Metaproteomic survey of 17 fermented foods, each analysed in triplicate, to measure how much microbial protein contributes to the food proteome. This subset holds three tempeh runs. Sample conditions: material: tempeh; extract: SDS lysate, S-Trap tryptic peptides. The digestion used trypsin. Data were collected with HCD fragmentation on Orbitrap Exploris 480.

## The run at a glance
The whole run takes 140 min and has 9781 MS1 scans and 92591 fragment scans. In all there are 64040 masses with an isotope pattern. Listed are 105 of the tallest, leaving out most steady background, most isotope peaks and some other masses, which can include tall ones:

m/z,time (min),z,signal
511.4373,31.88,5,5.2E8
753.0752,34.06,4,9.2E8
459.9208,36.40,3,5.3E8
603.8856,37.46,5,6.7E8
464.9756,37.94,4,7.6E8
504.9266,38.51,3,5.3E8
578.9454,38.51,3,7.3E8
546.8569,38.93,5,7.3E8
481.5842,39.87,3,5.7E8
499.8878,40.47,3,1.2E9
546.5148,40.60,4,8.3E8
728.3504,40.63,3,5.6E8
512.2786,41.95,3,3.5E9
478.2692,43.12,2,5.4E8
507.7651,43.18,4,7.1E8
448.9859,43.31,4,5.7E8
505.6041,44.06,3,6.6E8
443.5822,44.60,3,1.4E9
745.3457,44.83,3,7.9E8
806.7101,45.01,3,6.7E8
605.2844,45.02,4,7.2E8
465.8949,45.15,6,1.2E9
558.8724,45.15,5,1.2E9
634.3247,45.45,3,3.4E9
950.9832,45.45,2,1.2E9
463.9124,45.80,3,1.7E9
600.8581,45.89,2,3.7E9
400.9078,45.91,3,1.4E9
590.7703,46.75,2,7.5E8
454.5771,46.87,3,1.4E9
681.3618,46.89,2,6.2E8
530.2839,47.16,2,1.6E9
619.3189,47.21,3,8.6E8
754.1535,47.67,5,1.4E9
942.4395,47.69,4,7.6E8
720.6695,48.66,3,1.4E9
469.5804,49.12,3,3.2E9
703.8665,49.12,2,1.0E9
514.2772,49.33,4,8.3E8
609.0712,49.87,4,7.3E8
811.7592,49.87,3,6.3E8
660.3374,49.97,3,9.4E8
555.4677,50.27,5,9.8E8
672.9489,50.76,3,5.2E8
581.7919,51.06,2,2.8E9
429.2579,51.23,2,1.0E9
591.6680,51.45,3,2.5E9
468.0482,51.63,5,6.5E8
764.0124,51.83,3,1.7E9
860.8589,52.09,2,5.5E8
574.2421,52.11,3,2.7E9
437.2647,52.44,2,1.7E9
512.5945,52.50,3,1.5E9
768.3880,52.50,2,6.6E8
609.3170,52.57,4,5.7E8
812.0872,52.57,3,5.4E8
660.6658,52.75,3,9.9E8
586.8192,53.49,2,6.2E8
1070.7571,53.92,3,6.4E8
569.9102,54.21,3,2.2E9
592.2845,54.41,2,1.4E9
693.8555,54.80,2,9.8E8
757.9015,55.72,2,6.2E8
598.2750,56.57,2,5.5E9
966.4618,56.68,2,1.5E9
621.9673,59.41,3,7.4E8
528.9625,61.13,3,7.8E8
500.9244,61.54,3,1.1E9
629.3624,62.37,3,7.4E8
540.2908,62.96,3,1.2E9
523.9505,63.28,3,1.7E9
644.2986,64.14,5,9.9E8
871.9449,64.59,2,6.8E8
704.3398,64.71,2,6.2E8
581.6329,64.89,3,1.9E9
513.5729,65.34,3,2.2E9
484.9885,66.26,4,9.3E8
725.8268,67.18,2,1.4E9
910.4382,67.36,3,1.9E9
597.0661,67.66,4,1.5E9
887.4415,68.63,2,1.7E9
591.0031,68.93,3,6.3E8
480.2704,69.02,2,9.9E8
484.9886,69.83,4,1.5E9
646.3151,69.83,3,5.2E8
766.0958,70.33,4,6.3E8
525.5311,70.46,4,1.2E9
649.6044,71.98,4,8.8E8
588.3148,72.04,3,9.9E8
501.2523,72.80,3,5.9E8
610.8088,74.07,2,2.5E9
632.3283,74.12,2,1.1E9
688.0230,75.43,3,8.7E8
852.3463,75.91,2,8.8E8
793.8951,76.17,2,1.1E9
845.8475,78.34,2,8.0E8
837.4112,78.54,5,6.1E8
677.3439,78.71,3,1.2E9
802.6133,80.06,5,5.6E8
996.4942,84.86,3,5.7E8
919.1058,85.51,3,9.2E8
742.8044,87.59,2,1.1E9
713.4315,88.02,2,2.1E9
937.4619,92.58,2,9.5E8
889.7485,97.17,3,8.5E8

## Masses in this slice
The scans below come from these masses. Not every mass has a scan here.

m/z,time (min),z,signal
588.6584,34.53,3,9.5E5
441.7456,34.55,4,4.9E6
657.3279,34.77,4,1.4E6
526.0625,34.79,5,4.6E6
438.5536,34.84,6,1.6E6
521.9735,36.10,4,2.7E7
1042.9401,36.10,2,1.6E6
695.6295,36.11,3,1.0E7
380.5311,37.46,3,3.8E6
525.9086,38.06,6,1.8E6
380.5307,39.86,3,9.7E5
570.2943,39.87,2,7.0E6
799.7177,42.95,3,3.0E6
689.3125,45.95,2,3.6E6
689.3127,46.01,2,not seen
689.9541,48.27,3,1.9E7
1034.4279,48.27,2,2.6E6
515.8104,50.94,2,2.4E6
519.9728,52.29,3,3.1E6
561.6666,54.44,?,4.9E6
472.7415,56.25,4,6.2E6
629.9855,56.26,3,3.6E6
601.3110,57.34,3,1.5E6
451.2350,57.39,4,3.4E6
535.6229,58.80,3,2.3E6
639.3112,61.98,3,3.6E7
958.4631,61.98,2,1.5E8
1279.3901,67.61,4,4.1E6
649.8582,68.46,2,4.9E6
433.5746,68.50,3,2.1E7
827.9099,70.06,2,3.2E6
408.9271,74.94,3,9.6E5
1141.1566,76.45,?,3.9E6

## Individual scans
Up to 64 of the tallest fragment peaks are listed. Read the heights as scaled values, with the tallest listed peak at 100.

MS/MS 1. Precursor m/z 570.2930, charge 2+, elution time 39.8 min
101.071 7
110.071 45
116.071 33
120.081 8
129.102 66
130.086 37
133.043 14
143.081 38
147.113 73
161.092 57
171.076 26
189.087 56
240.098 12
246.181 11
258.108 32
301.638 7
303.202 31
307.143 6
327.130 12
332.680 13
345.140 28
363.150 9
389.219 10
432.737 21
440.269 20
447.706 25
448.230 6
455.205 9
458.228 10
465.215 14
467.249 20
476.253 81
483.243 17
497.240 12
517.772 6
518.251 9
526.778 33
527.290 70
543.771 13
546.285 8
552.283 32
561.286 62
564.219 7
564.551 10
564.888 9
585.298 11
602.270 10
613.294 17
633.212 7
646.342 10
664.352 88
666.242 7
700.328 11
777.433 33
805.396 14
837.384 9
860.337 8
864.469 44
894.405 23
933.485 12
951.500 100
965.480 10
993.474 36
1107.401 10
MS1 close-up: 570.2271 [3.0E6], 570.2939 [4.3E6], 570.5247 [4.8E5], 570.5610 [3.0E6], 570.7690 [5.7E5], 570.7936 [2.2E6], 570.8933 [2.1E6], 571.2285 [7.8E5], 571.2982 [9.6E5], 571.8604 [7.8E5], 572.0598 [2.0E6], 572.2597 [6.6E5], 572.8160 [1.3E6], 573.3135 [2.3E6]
Peptide call: STSSLHSHGVK (secure)
Explained peaks: {"imm(H)": 110.071, "y1-H2O": 129.102, "y1-NH3": 130.086, "y1": 147.113, "a2": 161.092, "b2-H2O": 171.076, "b2": 189.087, "y2": 246.181, "b3-H2O": 258.108, "y3": 303.202, "y6++": 332.680, "b4-H2O": 345.140, "b4": 363.150, "y7++": 389.219, "y8++": 432.737, "b9++": 447.706, "b5-H2O": 458.228, "y9-H2O++": 467.249, "y9++": 476.253, "b10++": 497.240, "y10-H2O++": 517.772, "y10++": 526.778, "y5": 527.290, "parent-H2O++": 561.286, "a6": 585.298, "b6": 613.294, "y6-H2O": 646.342, "y6": 664.352, "b7": 700.328, "y7": 777.433, "b8": 837.384, "y8": 864.469, "b9": 894.405, "y9-H2O": 933.485, "y9": 951.500, "a10": 965.480, "b10": 993.474}

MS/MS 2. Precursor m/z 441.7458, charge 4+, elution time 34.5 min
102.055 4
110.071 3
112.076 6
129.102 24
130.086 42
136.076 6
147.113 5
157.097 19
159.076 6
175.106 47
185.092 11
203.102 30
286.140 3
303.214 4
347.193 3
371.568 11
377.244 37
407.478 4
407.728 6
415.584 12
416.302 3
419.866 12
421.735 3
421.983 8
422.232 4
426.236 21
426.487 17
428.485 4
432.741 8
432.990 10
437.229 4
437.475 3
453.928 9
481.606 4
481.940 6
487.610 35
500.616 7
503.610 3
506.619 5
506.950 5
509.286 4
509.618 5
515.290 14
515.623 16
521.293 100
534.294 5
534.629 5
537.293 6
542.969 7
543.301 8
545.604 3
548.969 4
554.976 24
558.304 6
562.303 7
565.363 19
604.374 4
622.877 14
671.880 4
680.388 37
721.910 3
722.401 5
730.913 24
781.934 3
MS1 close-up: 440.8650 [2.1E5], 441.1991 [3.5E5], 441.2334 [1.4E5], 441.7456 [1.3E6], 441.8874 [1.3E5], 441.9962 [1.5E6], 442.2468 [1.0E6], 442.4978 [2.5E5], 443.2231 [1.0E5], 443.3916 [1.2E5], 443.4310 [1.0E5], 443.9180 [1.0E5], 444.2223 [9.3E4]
Peptide call: TTTTDDKRLQSTLKR (secure)
Explained peaks: {"a2": 175.106, "b2-H2O": 185.092, "b2": 203.102, "b3-H2O": 286.140, "y2": 303.214, "y9+++": 377.244, "y10+++": 415.584, "y3": 416.302, "y11+++": 453.928, "y12+++": 487.610, "y13+++": 521.293, "y14+++": 554.976, "y9++": 565.363, "y5": 604.374, "y10++": 622.877, "y11-NH3++": 671.880, "y11++": 680.388, "y12-H2O++": 721.910, "y12-NH3++": 722.401, "y12++": 730.913}

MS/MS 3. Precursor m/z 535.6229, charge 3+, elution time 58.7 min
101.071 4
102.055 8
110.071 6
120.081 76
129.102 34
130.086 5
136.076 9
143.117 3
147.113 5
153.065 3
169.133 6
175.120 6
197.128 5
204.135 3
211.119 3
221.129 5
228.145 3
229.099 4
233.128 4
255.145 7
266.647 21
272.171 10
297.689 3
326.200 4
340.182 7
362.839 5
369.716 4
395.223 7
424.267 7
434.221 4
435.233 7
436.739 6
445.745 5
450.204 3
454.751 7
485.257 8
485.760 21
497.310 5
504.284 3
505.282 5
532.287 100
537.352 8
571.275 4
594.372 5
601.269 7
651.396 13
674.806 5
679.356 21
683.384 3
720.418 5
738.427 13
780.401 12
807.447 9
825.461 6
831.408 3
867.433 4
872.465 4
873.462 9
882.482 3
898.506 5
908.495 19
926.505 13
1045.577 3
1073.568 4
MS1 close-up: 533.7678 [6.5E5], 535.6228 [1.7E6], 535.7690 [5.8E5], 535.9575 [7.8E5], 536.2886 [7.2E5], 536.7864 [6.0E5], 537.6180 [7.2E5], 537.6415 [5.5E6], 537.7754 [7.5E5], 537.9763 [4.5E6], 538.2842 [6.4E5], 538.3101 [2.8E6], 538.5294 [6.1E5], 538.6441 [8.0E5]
Peptide call: ARPVLGGSSTFPYPR (secure)
Explained peaks: {"imm(F)": 120.081, "imm(Y)": 136.076, "PV-CO internal": 169.133, "y1": 175.120, "PV internal": 197.128, "b2-NH3": 211.119, "b2": 228.145, "y2-NH3": 255.145, "y4++": 266.647, "y2": 272.171, "b6++": 297.689, "b7++": 326.200, "y5++": 340.182, "b8++": 369.716, "b4": 424.267, "y7++": 434.221, "y3": 435.233, "b10-H2O++": 454.751, "y4": 532.287, "b5": 537.352, "b6": 594.372, "b7": 651.396, "y5": 679.356, "b8-H2O": 720.418, "b8": 738.427, "y6": 780.401, "b9-H2O": 807.447, "b9": 825.461, "y7": 867.433, "a10": 898.506, "b10-H2O": 908.495, "b10": 926.505, "a11": 1045.577, "b11": 1073.568}

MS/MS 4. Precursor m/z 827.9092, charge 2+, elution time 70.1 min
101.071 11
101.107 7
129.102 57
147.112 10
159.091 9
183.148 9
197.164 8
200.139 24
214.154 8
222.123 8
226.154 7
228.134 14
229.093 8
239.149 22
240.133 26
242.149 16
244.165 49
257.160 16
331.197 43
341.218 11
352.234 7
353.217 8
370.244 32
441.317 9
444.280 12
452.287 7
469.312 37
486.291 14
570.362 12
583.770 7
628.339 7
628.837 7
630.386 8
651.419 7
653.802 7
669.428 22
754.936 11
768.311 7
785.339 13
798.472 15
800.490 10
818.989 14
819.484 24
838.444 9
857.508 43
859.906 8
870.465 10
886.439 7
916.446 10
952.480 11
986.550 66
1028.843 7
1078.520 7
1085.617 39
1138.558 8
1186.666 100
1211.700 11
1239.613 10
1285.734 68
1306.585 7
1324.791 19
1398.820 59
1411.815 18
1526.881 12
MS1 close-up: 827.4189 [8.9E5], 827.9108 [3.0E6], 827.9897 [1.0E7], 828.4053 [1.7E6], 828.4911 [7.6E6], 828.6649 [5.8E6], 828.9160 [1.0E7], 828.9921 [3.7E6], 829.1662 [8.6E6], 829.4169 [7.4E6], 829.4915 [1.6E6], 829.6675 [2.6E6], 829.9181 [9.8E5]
Peptide call: NNPDATATPGGVAASVAAA (uncertain)
Explained peaks: {"b2": 229.093, "y4": 331.197, "b8-NH3": 768.311, "b8": 785.339, "y11": 870.465, "b15-H2O": 1306.585}

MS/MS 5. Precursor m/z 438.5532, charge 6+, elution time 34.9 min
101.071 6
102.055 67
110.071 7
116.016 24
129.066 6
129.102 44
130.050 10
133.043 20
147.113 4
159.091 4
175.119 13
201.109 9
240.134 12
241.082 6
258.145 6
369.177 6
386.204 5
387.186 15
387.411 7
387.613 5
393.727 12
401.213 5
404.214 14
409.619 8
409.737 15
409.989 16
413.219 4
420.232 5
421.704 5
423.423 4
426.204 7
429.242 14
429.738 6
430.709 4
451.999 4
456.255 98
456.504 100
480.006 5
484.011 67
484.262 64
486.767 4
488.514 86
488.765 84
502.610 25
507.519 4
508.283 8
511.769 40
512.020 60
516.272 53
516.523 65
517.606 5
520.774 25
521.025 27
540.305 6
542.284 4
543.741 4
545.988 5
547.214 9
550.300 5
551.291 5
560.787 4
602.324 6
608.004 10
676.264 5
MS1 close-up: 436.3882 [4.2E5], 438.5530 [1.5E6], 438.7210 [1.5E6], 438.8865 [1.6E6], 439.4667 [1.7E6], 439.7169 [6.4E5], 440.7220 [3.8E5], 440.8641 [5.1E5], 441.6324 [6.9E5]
Peptide call: KEEC[+57.0215]EEGEIPRPRPRPQHPER (probable)
Explained peaks: {"imm(Q)": 101.071, "imm(E)": 102.055, "imm(H)": 110.071, "imm(C(cam))": 133.043, "y1": 175.119, "y3++": 201.109, "b2-H2O": 240.134, "b2": 258.145, "b3-H2O": 369.177, "b3": 387.186, "y3": 401.213, "y12+++": 508.283, "y13+++": 545.988, "b4": 547.214, "y15+++": 608.004, "b5": 676.264}

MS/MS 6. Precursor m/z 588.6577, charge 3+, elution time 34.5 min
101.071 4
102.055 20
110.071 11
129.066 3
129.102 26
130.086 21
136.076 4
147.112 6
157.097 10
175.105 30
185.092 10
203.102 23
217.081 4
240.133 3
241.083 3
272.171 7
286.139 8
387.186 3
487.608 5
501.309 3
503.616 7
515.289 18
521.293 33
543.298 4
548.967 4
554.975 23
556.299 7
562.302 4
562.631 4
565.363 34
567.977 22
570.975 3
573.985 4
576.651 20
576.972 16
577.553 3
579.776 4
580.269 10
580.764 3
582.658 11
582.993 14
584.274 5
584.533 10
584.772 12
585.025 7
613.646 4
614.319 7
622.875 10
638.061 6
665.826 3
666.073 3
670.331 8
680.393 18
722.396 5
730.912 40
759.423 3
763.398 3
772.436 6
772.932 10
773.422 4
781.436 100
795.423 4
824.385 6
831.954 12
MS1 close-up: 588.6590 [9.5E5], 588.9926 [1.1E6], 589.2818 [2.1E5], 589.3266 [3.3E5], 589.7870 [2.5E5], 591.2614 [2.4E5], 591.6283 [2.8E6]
The same neutral mass as scan 2, in a different charge state and at about the same time. Recurring here: that scan's b2, y9++, y10++, y11++, y12++, y12+++, y13+++ and y14+++.
Peptide call: TTTTDDKRLQSTLKR (secure)
Explained peaks: {"imm(Q)": 101.071, "a2": 175.105, "b2-H2O": 185.092, "b2": 203.102, "TD internal": 217.081, "b3-H2O": 286.139, "b4-H2O": 387.186, "y12+++": 487.608, "y8++": 501.309, "y13+++": 521.293, "y14+++": 554.975, "y9++": 565.363, "parent-H2O+++": 582.658, "parent-NH3+++": 582.993, "y10++": 622.875, "b12-H2O++": 665.826, "y11++": 680.393, "y12-NH3++": 722.396, "y12++": 730.912, "y13-H2O++": 772.436, "y13-NH3++": 772.932, "y13++": 781.436, "b14++": 795.423, "y14++": 831.954}

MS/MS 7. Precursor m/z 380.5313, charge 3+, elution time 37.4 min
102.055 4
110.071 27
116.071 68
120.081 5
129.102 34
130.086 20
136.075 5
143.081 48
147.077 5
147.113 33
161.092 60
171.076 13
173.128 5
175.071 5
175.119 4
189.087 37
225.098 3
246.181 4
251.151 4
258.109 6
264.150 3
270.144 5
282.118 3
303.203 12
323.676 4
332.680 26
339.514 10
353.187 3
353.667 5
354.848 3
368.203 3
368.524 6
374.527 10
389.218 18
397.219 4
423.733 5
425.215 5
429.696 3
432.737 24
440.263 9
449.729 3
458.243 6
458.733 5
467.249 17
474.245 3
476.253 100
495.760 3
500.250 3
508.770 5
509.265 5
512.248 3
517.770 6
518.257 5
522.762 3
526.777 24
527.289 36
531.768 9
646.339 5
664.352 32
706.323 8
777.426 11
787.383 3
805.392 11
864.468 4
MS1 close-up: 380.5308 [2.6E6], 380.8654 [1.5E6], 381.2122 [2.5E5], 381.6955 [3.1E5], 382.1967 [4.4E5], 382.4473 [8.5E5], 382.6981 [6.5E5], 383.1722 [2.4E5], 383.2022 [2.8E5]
Same neutral mass as scan 1, at another charge, but 2 min earlier. Recurring here: scan 1's y5, y6, y6++, y7++, y8, y8++, y9++ and y10++.
Peptide call: STSSLHSHGVK (secure)
Explained peaks: {"imm(H)": 110.071, "y1-H2O": 129.102, "y1-NH3": 130.086, "SS-CO internal": 147.077, "y1": 147.113, "a2": 161.092, "b2-H2O": 171.076, "SS internal": 175.071, "b2": 189.087, "HS internal": 225.098, "y2": 246.181, "LH internal": 251.151, "b3-H2O": 258.109, "y5++": 264.150, "SHG internal": 282.118, "y3": 303.203, "y6-H2O++": 323.676, "y6++": 332.680, "parent-H2O+++": 374.527, "y7++": 389.218, "y8-H2O++": 423.733, "SSLH internal": 425.215, "y8++": 432.737, "y4": 440.263, "y9-H2O++": 467.249, "y9++": 476.253, "y10-H2O++": 517.770, "y10++": 526.777, "y5": 527.289, "y6-H2O": 646.339, "y6": 664.352, "y8": 864.468}

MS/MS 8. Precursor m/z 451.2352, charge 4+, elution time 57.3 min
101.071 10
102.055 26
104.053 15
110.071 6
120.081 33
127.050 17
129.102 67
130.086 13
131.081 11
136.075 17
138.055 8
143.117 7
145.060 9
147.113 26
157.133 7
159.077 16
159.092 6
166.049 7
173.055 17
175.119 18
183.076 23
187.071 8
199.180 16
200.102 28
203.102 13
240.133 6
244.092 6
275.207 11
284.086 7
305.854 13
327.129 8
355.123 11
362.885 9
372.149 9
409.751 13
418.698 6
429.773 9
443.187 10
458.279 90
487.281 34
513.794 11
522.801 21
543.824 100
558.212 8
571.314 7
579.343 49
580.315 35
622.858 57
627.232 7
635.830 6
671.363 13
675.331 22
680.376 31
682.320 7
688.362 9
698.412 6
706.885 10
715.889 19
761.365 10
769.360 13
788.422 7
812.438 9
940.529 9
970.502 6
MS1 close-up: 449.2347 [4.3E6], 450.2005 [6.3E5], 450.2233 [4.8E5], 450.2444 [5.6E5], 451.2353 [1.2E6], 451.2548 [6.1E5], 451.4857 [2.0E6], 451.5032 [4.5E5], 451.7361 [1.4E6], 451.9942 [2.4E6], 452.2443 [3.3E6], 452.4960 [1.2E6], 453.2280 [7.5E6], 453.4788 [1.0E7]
Peptide call: AQGDADSALDRLWQKK (secure)
Explained peaks: {"imm(Q)": 101.071, "y1-H2O": 129.102, "y1-NH3": 130.086, "SA-CO internal": 131.081, "GD-CO internal": 145.060, "y1": 147.113, "SA internal": 159.077, "imm(W)": 159.092, "GD internal": 173.055, "b2-NH3": 183.076, "DA internal": 187.071, "b2": 200.102, "GDA internal": 244.092, "y2": 275.207, "b4-NH3": 355.123, "y8+++": 362.885, "b4": 372.149, "y6++": 429.773, "b5": 443.187, "y7++": 487.281, "y8++": 543.824, "b6": 558.212, "y9++": 579.343, "y10++": 622.858, "b7-H2O": 627.232, "y11-H2O++": 671.363, "y11++": 680.376, "y12-H2O++": 706.885, "y12++": 715.889}

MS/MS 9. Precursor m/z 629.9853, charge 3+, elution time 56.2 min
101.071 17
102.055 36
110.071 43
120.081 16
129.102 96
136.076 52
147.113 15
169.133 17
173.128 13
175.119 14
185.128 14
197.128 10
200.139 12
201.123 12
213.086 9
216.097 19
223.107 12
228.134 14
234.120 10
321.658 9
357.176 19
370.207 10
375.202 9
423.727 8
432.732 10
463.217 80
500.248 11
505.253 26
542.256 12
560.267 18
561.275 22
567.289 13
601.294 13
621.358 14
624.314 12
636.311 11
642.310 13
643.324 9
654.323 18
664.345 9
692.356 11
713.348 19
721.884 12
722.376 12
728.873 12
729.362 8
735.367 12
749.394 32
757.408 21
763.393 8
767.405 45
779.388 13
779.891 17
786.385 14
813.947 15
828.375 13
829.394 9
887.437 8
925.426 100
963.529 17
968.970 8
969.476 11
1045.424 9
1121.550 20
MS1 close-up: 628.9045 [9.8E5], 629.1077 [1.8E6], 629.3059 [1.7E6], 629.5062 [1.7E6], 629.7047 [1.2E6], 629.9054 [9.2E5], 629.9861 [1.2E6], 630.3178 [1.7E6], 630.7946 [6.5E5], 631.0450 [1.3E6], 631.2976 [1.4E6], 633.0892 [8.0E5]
Peptide call: SLTHQSIPVPDAHWSGR (secure)
Explained peaks: {"imm(Q)": 101.071, "imm(H)": 110.071, "PV-CO internal": 169.133, "a2": 173.128, "y1": 175.119, "PV internal": 197.128, "b2": 201.123, "PD internal": 213.086, "QS internal": 216.097, "y5++": 321.658, "y6++": 357.176, "b7-H2O++": 375.202, "b8-H2O++": 423.727, "b8++": 432.732, "y8++": 463.217, "y4": 505.253, "y10++": 561.275, "b5": 567.289, "parent-NH3+++": 624.314, "b6-H2O": 636.311, "y5": 642.310, "b6": 654.323, "b13++": 692.356, "y6": 713.348, "b7-H2O": 749.394, "b7": 767.405, "y7": 828.375, "y8": 925.426, "b9": 963.529, "y10": 1121.550}

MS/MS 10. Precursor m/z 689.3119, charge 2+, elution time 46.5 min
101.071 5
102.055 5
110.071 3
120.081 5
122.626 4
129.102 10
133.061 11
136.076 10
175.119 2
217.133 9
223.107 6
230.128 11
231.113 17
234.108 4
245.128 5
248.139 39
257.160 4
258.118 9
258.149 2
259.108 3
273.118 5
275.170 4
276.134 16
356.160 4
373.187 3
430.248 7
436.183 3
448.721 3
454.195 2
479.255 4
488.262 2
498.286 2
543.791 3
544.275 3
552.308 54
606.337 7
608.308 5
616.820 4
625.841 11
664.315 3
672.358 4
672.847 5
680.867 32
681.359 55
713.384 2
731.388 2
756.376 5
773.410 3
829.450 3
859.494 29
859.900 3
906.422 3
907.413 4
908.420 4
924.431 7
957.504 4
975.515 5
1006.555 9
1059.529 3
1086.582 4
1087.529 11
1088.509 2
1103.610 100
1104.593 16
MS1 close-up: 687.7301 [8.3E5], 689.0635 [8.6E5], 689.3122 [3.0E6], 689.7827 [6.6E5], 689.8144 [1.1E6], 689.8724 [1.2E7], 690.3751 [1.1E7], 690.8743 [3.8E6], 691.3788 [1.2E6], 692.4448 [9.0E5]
Peptide call: QHGNIGGPYYGTN (uncertain)
Explained peaks: {"a1": 101.071, "imm(H)": 110.071, "y1": 133.061, "imm(Y)": 136.076, "y2": 234.108, "y3-H2O": 273.118, "y4-H2O": 436.183, "y4": 454.195, "b7": 664.315, "b9-H2O": 906.422, "b9-NH3": 907.413, "b9-NH3 isotope": 908.420, "b9": 924.431}

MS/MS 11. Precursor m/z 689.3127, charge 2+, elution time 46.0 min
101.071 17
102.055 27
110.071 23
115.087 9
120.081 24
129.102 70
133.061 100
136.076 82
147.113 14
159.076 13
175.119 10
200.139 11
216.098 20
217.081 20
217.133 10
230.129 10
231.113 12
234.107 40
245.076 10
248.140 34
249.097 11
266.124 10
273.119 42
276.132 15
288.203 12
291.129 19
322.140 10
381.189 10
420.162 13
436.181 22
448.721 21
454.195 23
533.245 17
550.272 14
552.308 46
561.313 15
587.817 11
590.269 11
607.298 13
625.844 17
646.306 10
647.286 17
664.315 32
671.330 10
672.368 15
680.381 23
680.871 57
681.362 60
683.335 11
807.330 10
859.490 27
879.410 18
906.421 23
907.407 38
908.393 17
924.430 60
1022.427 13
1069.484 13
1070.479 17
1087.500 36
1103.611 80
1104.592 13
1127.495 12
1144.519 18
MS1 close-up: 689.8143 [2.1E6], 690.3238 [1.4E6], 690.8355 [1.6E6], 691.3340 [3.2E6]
Peptide call: QHGNIGGPYYGTN (secure)
Explained peaks: {"a1": 101.071, "imm(H)": 110.071, "y1": 133.061, "imm(Y)": 136.076, "GT internal": 159.076, "y2-H2O": 216.098, "y2-NH3": 217.081, "y2": 234.107, "b2-NH3": 249.097, "b2": 266.124, "y3-H2O": 273.119, "y3": 291.129, "YGT internal": 322.140, "b8++": 381.189, "b4-NH3": 420.162, "y4-H2O": 436.181, "y4": 454.195, "b5-NH3": 533.245, "b5": 550.272, "b6-NH3": 590.269, "b6": 607.298, "b7-H2O": 646.306, "b7-NH3": 647.286, "b7": 664.315, "b9-H2O": 906.421, "b9-NH3": 907.407, "b9": 924.430, "b10-H2O": 1069.484, "b10-NH3": 1070.479, "b10": 1087.500, "b11-NH3": 1127.495, "b11": 1144.519}

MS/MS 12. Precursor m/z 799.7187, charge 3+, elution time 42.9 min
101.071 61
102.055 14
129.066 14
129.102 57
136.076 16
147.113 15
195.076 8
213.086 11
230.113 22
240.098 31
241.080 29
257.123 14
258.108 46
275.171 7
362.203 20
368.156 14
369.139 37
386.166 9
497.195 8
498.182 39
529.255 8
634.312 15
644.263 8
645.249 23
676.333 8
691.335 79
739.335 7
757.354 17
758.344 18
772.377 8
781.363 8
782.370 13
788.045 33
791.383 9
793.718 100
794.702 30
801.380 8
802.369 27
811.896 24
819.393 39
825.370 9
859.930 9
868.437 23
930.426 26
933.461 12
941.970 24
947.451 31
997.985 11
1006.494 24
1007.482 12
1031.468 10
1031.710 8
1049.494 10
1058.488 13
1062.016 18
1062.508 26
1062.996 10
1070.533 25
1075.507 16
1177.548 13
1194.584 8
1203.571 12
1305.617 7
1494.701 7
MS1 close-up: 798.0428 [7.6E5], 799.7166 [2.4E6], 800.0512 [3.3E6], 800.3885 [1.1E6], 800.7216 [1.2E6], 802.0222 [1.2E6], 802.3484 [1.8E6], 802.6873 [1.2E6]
Peptide call: QEQEFLKYQQQQQGGSQSQK (secure)
Explained peaks: {"a1": 101.071, "imm(E)": 102.055, "y1-H2O": 129.102, "imm(Y)": 136.076, "y1": 147.113, "a2": 230.113, "b2-H2O": 240.098, "b2-NH3": 241.080, "QQ internal": 257.123, "b2": 258.108, "y2": 275.171, "y3": 362.203, "b3-H2O": 368.156, "b3-NH3": 369.139, "b3": 386.166, "b4-H2O": 497.195, "b4-NH3": 498.182, "y10-H2O++": 529.255, "y6": 634.312, "b5-H2O": 644.263, "b5-NH3": 645.249, "y7": 691.335, "y13-NH3++": 739.335, "b6-H2O": 757.354, "b12-NH3++": 781.363, "parent-H2O+++": 793.718, "y8-H2O": 801.380, "y8-NH3": 802.369, "y14++": 811.896, "y8": 819.393, "y15-NH3++": 859.930, "y15++": 868.437, "y9-NH3": 930.426, "y16-NH3++": 933.461, "y16++": 941.970, "y9": 947.451, "y17-NH3++": 997.985, "y17++": 1006.494, "b8-NH3": 1049.494, "y10-NH3": 1058.488, "y18-NH3++": 1062.016, "y18-NH3++ isotope": 1062.508, "y10": 1075.507, "b9-NH3": 1177.548, "b9": 1194.584, "y11": 1203.571, "b10-NH3": 1305.617, "y13": 1494.701}

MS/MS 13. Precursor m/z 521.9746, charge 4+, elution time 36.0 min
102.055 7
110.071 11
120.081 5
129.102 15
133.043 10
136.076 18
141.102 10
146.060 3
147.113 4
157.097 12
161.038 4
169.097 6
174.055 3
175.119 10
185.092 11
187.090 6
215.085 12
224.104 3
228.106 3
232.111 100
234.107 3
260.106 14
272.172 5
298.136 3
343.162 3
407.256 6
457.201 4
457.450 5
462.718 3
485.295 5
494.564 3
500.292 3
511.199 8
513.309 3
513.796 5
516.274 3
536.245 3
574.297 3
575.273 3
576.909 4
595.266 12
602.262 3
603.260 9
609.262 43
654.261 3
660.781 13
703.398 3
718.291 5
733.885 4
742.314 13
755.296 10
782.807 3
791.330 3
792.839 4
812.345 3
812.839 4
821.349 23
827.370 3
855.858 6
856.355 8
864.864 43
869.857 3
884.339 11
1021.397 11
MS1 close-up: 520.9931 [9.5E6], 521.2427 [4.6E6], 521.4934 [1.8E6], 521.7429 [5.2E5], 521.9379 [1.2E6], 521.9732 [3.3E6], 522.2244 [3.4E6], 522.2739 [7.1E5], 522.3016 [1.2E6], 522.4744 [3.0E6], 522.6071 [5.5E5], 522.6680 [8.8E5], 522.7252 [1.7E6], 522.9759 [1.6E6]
Peptide call: C[+57.0215]VPSGTYGNKHEC[+57.0215]PC[+57.0215]YR (secure)
Explained peaks: {"imm(E)": 102.055, "imm(H)": 110.071, "a1": 133.043, "imm(Y)": 136.076, "PS-CO internal": 157.097, "y1": 175.119, "PS internal": 185.092, "a2": 232.111, "b2": 260.106, "y4++": 298.136, "PSGT internal": 343.162, "y15++++": 457.201, "y15++++ isotope": 457.450, "y7++": 511.199, "y14+++": 576.909, "y4": 595.266, "b6": 602.262, "y15+++": 609.262, "y10++": 660.781, "y11++": 742.314, "y5": 755.296, "y12++": 792.839, "y13-H2O++": 812.345, "y13-NH3++": 812.839, "y13++": 821.349, "y14-H2O++": 855.858, "y14-NH3++": 856.355, "y14++": 864.864, "y6": 884.339, "y7": 1021.397}

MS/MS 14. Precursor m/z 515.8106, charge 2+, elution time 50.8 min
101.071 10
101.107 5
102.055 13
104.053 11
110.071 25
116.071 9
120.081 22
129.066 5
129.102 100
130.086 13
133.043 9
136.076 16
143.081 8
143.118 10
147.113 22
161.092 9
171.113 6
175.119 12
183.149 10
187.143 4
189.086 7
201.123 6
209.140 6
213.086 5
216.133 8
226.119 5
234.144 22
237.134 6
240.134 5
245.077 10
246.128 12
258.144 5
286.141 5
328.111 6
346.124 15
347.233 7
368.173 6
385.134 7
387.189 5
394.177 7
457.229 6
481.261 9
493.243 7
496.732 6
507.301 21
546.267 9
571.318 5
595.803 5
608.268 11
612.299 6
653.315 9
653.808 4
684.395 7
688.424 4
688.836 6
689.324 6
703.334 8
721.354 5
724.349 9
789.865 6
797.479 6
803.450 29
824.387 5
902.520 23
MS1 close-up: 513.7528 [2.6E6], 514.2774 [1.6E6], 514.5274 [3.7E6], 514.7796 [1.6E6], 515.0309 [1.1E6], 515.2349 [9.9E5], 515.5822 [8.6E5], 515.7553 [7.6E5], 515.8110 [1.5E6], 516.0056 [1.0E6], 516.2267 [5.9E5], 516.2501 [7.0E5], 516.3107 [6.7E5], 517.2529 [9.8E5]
Peptide call: KVDDLLLSK (secure)
Explained peaks: {"a1": 101.107, "y1-H2O": 129.102, "y1-NH3": 130.086, "y1": 147.113, "y2-H2O": 216.133, "y2": 234.144, "y3": 347.233, "DDLL internal": 457.229, "parent-NH3++": 507.301, "b5": 571.318, "b6": 684.395, "y6": 688.424, "b7": 797.479, "y7": 803.450, "y8": 902.520}

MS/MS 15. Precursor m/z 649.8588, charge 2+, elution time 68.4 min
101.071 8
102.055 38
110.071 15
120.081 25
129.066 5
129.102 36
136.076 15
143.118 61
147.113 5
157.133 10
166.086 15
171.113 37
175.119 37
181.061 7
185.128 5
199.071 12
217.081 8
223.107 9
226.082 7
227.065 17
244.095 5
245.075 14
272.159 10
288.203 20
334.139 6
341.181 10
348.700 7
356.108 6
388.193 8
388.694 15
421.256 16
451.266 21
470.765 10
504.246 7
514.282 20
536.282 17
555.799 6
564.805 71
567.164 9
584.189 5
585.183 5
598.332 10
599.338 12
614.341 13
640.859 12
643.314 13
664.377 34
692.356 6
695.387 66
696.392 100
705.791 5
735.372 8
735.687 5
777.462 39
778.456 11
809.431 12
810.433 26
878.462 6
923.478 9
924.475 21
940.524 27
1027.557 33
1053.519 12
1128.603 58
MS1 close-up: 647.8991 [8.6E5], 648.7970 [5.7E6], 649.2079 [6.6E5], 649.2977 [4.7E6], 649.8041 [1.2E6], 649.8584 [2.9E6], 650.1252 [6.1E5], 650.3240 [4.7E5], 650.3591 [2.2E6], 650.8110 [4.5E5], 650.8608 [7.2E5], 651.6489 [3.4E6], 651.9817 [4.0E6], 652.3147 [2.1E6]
Peptide call: AVTSYLKDVFR (secure)
Explained peaks: {"imm(F)": 120.081, "imm(Y)": 136.076, "a2": 143.118, "b2": 171.113, "y1": 175.119, "b3": 272.159, "b4-H2O": 341.181, "y3": 421.256, "y7++": 470.765, "b5-H2O": 504.246, "y8++": 514.282, "y4": 536.282, "y9-H2O++": 555.799, "y9++": 564.805, "y10++": 614.341, "y5": 664.377, "y6": 777.462, "b8": 878.462, "y7": 940.524, "y8": 1027.557, "y9": 1128.603}

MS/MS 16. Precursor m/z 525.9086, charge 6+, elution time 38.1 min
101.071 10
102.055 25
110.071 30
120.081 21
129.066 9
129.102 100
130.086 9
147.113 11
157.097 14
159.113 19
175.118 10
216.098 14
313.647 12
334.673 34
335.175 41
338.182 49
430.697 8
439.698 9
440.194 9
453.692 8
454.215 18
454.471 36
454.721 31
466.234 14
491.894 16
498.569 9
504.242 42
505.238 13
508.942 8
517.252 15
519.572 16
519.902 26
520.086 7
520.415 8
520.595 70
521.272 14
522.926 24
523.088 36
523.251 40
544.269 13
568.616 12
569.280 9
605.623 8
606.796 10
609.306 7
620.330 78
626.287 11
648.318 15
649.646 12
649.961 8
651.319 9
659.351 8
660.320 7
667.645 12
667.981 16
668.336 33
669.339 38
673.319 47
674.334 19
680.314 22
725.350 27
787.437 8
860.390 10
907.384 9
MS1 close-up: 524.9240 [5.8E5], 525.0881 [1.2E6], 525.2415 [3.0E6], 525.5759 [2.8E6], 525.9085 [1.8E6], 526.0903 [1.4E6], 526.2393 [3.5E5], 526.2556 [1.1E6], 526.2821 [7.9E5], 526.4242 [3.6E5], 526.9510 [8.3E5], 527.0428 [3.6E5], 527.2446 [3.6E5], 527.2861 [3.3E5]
Peptide call: no reliable match

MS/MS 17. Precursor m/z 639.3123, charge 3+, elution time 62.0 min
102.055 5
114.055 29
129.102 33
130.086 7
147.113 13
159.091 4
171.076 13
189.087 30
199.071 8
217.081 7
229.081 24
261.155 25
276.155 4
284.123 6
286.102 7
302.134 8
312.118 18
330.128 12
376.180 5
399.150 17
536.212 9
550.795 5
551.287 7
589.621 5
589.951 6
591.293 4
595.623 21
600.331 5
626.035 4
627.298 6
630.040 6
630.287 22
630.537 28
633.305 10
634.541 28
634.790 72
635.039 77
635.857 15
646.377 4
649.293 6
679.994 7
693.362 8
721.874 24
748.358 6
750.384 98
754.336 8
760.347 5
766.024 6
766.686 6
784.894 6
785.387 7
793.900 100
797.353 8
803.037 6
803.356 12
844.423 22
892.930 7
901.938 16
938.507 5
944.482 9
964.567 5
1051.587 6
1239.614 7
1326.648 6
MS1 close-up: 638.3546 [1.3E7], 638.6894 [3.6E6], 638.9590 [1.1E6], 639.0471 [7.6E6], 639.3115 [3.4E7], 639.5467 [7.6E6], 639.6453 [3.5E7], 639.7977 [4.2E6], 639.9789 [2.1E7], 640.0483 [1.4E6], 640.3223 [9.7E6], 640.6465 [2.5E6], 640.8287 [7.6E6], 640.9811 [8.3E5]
Peptide call: [+42.0106]-ADTSGGDAVRPVVIC[+57.0215]DNK (secure)
Explained peaks: {"b1": 114.055, "y1-H2O": 129.102, "y1-NH3": 130.086, "y1": 147.113, "TS-H2O internal": 171.076, "TS internal": 189.087, "DT-H2O internal": 199.071, "DT internal": 217.081, "b2": 229.081, "y2": 261.155, "a3": 302.134, "b3-H2O": 312.118, "b3": 330.128, "y3": 376.180, "b4-H2O": 399.150, "y4": 536.212, "y9++": 550.795, "y10++": 600.331, "parent-H2O+++": 633.305, "y5": 649.293, "y12++": 693.362, "y13++": 721.874, "y6": 748.358, "y14++": 750.384, "y15-H2O++": 784.894, "y15-NH3++": 785.387, "y15++": 793.900, "y16++": 844.423, "y17-H2O++": 892.930, "y17++": 901.938, "y8": 944.482}

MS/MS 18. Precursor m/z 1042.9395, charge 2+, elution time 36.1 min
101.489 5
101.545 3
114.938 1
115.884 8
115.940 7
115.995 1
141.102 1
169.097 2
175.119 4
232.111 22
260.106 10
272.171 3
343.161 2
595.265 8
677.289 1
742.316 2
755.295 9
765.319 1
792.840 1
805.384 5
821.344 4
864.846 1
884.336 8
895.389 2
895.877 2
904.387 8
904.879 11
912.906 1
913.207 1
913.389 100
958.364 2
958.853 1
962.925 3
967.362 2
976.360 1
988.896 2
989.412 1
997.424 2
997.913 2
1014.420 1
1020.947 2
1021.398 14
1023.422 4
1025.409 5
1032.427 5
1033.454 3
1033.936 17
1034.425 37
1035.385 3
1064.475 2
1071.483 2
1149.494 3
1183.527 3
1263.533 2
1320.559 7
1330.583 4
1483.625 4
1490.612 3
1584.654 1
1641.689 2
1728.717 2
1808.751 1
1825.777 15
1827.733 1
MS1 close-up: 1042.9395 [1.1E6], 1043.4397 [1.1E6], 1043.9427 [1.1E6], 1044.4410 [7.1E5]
The same neutral mass as scan 13, in a different charge state and at about the same time. The peaks in common include that scan's y1, y4, y5, y6, y7, y11++, y12++ and y13++.
Peptide call: C[+57.0215]VPSGTYGNKHEC[+57.0215]PC[+57.0215]YR (secure)
Explained peaks: {"y1": 175.119, "a2": 232.111, "b2": 260.106, "PSGT internal": 343.161, "y4": 595.265, "y11++": 742.316, "y5": 755.295, "b7": 765.319, "y12++": 792.840, "y13++": 821.344, "y6": 884.336, "y15-H2O++": 904.387, "y15-NH3++": 904.879, "y15++": 913.389, "y16++": 962.925, "y7": 1021.398, "parent-H2O++": 1033.936, "parent-NH3++": 1034.425, "b10": 1064.475, "y8": 1149.494, "b11-H2O": 1183.527, "y9": 1263.533, "y10": 1320.559, "b12": 1330.583, "y11": 1483.625, "b13": 1490.612, "y12": 1584.654, "y13": 1641.689, "y14": 1728.717, "y15-NH3": 1808.751, "y15": 1825.777}

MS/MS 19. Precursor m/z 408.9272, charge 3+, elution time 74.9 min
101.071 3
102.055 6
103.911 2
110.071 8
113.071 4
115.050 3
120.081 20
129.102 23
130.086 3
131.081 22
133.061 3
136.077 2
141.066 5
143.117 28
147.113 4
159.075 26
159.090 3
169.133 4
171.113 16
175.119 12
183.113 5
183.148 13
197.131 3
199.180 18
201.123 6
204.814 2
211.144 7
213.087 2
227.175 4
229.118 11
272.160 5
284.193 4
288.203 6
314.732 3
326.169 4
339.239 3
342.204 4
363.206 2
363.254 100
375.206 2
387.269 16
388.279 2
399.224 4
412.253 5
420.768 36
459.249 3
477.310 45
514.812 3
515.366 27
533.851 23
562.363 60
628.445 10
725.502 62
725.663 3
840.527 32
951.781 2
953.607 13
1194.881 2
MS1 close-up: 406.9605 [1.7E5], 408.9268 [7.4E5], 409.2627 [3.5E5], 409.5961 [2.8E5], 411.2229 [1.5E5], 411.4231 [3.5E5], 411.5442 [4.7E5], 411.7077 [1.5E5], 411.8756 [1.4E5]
Peptide call: TGIIDPLKVIR (secure)
Explained peaks: {"a2": 131.081, "b2-H2O": 141.066, "GI-CO internal": 143.117, "b2": 159.075, "GI internal": 171.113, "y1": 175.119, "PL-CO internal": 183.148, "II-CO internal": 199.180, "ID-CO internal": 201.123, "PL internal": 211.144, "DP internal": 213.087, "II internal": 227.175, "ID internal": 229.118, "b3": 272.160, "y2": 288.203, "y5++": 314.732, "IDP internal": 326.169, "PLK internal": 339.239, "IID internal": 342.204, "y6++": 363.254, "y3": 387.269, "GIID internal": 399.224, "y7-NH3++": 412.253, "y7++": 420.768, "y8++": 477.310, "y4": 515.366, "y9++": 533.851, "y10++": 562.363, "y5": 628.445, "y6": 725.502, "y7": 840.527, "y8": 953.607}

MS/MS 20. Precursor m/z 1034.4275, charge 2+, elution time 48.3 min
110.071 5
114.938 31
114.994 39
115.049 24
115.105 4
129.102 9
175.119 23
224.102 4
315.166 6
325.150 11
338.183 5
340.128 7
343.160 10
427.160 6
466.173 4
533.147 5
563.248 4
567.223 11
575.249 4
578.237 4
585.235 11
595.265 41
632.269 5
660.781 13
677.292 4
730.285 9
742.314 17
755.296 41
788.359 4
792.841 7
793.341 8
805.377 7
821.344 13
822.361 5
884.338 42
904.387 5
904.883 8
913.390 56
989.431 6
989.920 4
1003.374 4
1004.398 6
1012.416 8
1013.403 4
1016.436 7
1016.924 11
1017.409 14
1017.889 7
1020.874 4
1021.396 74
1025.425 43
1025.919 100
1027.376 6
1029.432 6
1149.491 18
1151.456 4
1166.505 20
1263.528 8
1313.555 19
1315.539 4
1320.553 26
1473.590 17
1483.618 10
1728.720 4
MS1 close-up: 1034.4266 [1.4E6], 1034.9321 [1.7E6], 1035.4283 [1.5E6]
Compared with scan 18, this peptide measures about 17.02 Da lighter. The peaks in common include scan 18's y9, y10, y11, y11++, y12++, y13++, y14 and y15++. Shifted by that mass: that scan's b12 to 1313.555, b13 to 1473.590.
Peptide call: C[+39.9949]VPSGTYGNKHEC[+57.0215]PC[+57.0215]YR (favoured)
Explained peaks: {"imm(H)": 110.071, "y1": 175.119, "y2": 338.183, "PSGT internal": 343.160, "b4": 427.160, "b5-H2O": 466.173, "PSGTYG internal": 563.248, "b6-H2O": 567.223, "y8++": 575.249, "y4-NH3": 578.237, "b6": 585.235, "y4": 595.265, "y9++": 632.269, "y10++": 660.781, "b7-H2O": 730.285, "y11++": 742.314, "y5": 755.296, "y12++": 792.841, "y12++ isotope": 793.341, "y13++": 821.344, "y6": 884.338, "y15-H2O++": 904.387, "y15-NH3++": 904.883, "y15++": 913.390, "y7": 1021.396, "parent-H2O++": 1025.425, "parent-NH3++": 1025.919, "y8": 1149.491, "b11-H2O": 1166.505, "y9": 1263.528, "b12": 1313.555, "y10": 1320.553, "b13": 1473.590, "y11": 1483.618, "y14": 1728.720}

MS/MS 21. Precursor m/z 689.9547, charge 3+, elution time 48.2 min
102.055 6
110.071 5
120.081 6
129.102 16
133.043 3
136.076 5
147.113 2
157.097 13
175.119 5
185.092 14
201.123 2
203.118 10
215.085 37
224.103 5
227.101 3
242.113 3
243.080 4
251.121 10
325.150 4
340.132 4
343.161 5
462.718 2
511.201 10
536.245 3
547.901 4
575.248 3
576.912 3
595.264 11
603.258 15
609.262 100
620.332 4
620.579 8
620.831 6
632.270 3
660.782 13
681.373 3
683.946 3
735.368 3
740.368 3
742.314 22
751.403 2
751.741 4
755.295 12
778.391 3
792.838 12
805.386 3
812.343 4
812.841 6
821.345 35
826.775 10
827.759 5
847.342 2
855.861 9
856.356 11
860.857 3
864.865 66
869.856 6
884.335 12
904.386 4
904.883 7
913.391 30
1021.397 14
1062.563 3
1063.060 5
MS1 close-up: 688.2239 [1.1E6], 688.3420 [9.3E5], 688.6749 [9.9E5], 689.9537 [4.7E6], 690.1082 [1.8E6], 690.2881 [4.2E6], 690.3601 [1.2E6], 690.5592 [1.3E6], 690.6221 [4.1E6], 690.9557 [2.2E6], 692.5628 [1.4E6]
Relative to scan 18, this peptide measures about 17.02 Da lighter. Recurring here: scan 18's y4, y5, y6, y7, y11++, y12++, y13++ and y15++. Moved by the same mass: that scan's b2 to 243.080.
Peptide call: C[+39.9949]VPSGTYGNKHEC[+57.0215]PC[+57.0215]YR (favoured)
Explained peaks: {"imm(E)": 102.055, "imm(H)": 110.071, "imm(C(cam))": 133.043, "imm(Y)": 136.076, "PS-CO internal": 157.097, "y1": 175.119, "PS internal": 185.092, "a2": 215.085, "PSG-H2O internal": 224.103, "PSG internal": 242.113, "b2": 243.080, "b3": 340.132, "PSGT internal": 343.161, "y7++": 511.201, "y8++": 575.248, "y14+++": 576.912, "y4": 595.264, "y15+++": 609.262, "y9++": 632.270, "y10++": 660.782, "parent-H2O+++": 683.946, "y11++": 742.314, "y5": 755.295, "y12++": 792.838, "y13-H2O++": 812.343, "y13-NH3++": 812.841, "y13++": 821.345, "y14-H2O++": 855.861, "y14-NH3++": 856.356, "y14++": 864.865, "y6": 884.335, "y15-H2O++": 904.386, "y15-NH3++": 904.883, "y15++": 913.391, "y7": 1021.397}

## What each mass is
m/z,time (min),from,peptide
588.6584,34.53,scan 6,TTTTDDKRLQSTLKR
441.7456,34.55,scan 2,TTTTDDKRLQSTLKR
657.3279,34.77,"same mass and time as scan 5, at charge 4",KEEC[+57.0215]EEGEIPRPRPRPQHPER
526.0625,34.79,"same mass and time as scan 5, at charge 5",KEEC[+57.0215]EEGEIPRPRPRPQHPER
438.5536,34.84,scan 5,KEEC[+57.0215]EEGEIPRPRPRPQHPER
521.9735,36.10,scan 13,C[+57.0215]VPSGTYGNKHEC[+57.0215]PC[+57.0215]YR
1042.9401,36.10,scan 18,C[+57.0215]VPSGTYGNKHEC[+57.0215]PC[+57.0215]YR
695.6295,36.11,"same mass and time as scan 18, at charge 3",C[+57.0215]VPSGTYGNKHEC[+57.0215]PC[+57.0215]YR
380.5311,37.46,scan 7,STSSLHSHGVK
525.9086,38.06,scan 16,unassigned
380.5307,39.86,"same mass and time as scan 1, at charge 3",STSSLHSHGVK
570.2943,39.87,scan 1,STSSLHSHGVK
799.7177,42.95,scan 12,QEQEFLKYQQQQQGGSQSQK
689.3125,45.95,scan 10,QHGNIGGPYYGTN (uncertain)
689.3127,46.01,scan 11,QHGNIGGPYYGTN
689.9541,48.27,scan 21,C[+39.9949]VPSGTYGNKHEC[+57.0215]PC[+57.0215]YR (uncertain)
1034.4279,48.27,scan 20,C[+39.9949]VPSGTYGNKHEC[+57.0215]PC[+57.0215]YR (uncertain)
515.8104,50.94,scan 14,KVDDLLLSK
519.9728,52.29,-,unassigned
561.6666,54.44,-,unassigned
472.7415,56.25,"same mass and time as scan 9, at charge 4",SLTHQSIPVPDAHWSGR
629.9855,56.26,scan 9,SLTHQSIPVPDAHWSGR
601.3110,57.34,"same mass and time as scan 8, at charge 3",AQGDADSALDRLWQKK
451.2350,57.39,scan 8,AQGDADSALDRLWQKK
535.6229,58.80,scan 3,ARPVLGGSSTFPYPR
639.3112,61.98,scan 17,[+42.0106]-ADTSGGDAVRPVVIC[+57.0215]DNK
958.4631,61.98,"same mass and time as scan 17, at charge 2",[+42.0106]-ADTSGGDAVRPVVIC[+57.0215]DNK
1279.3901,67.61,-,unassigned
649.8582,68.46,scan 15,AVTSYLKDVFR
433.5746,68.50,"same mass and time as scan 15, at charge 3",AVTSYLKDVFR
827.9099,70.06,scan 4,NNPDATATPGGVAASVAAA (only a guess)
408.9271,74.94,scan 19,TGIIDPLKVIR
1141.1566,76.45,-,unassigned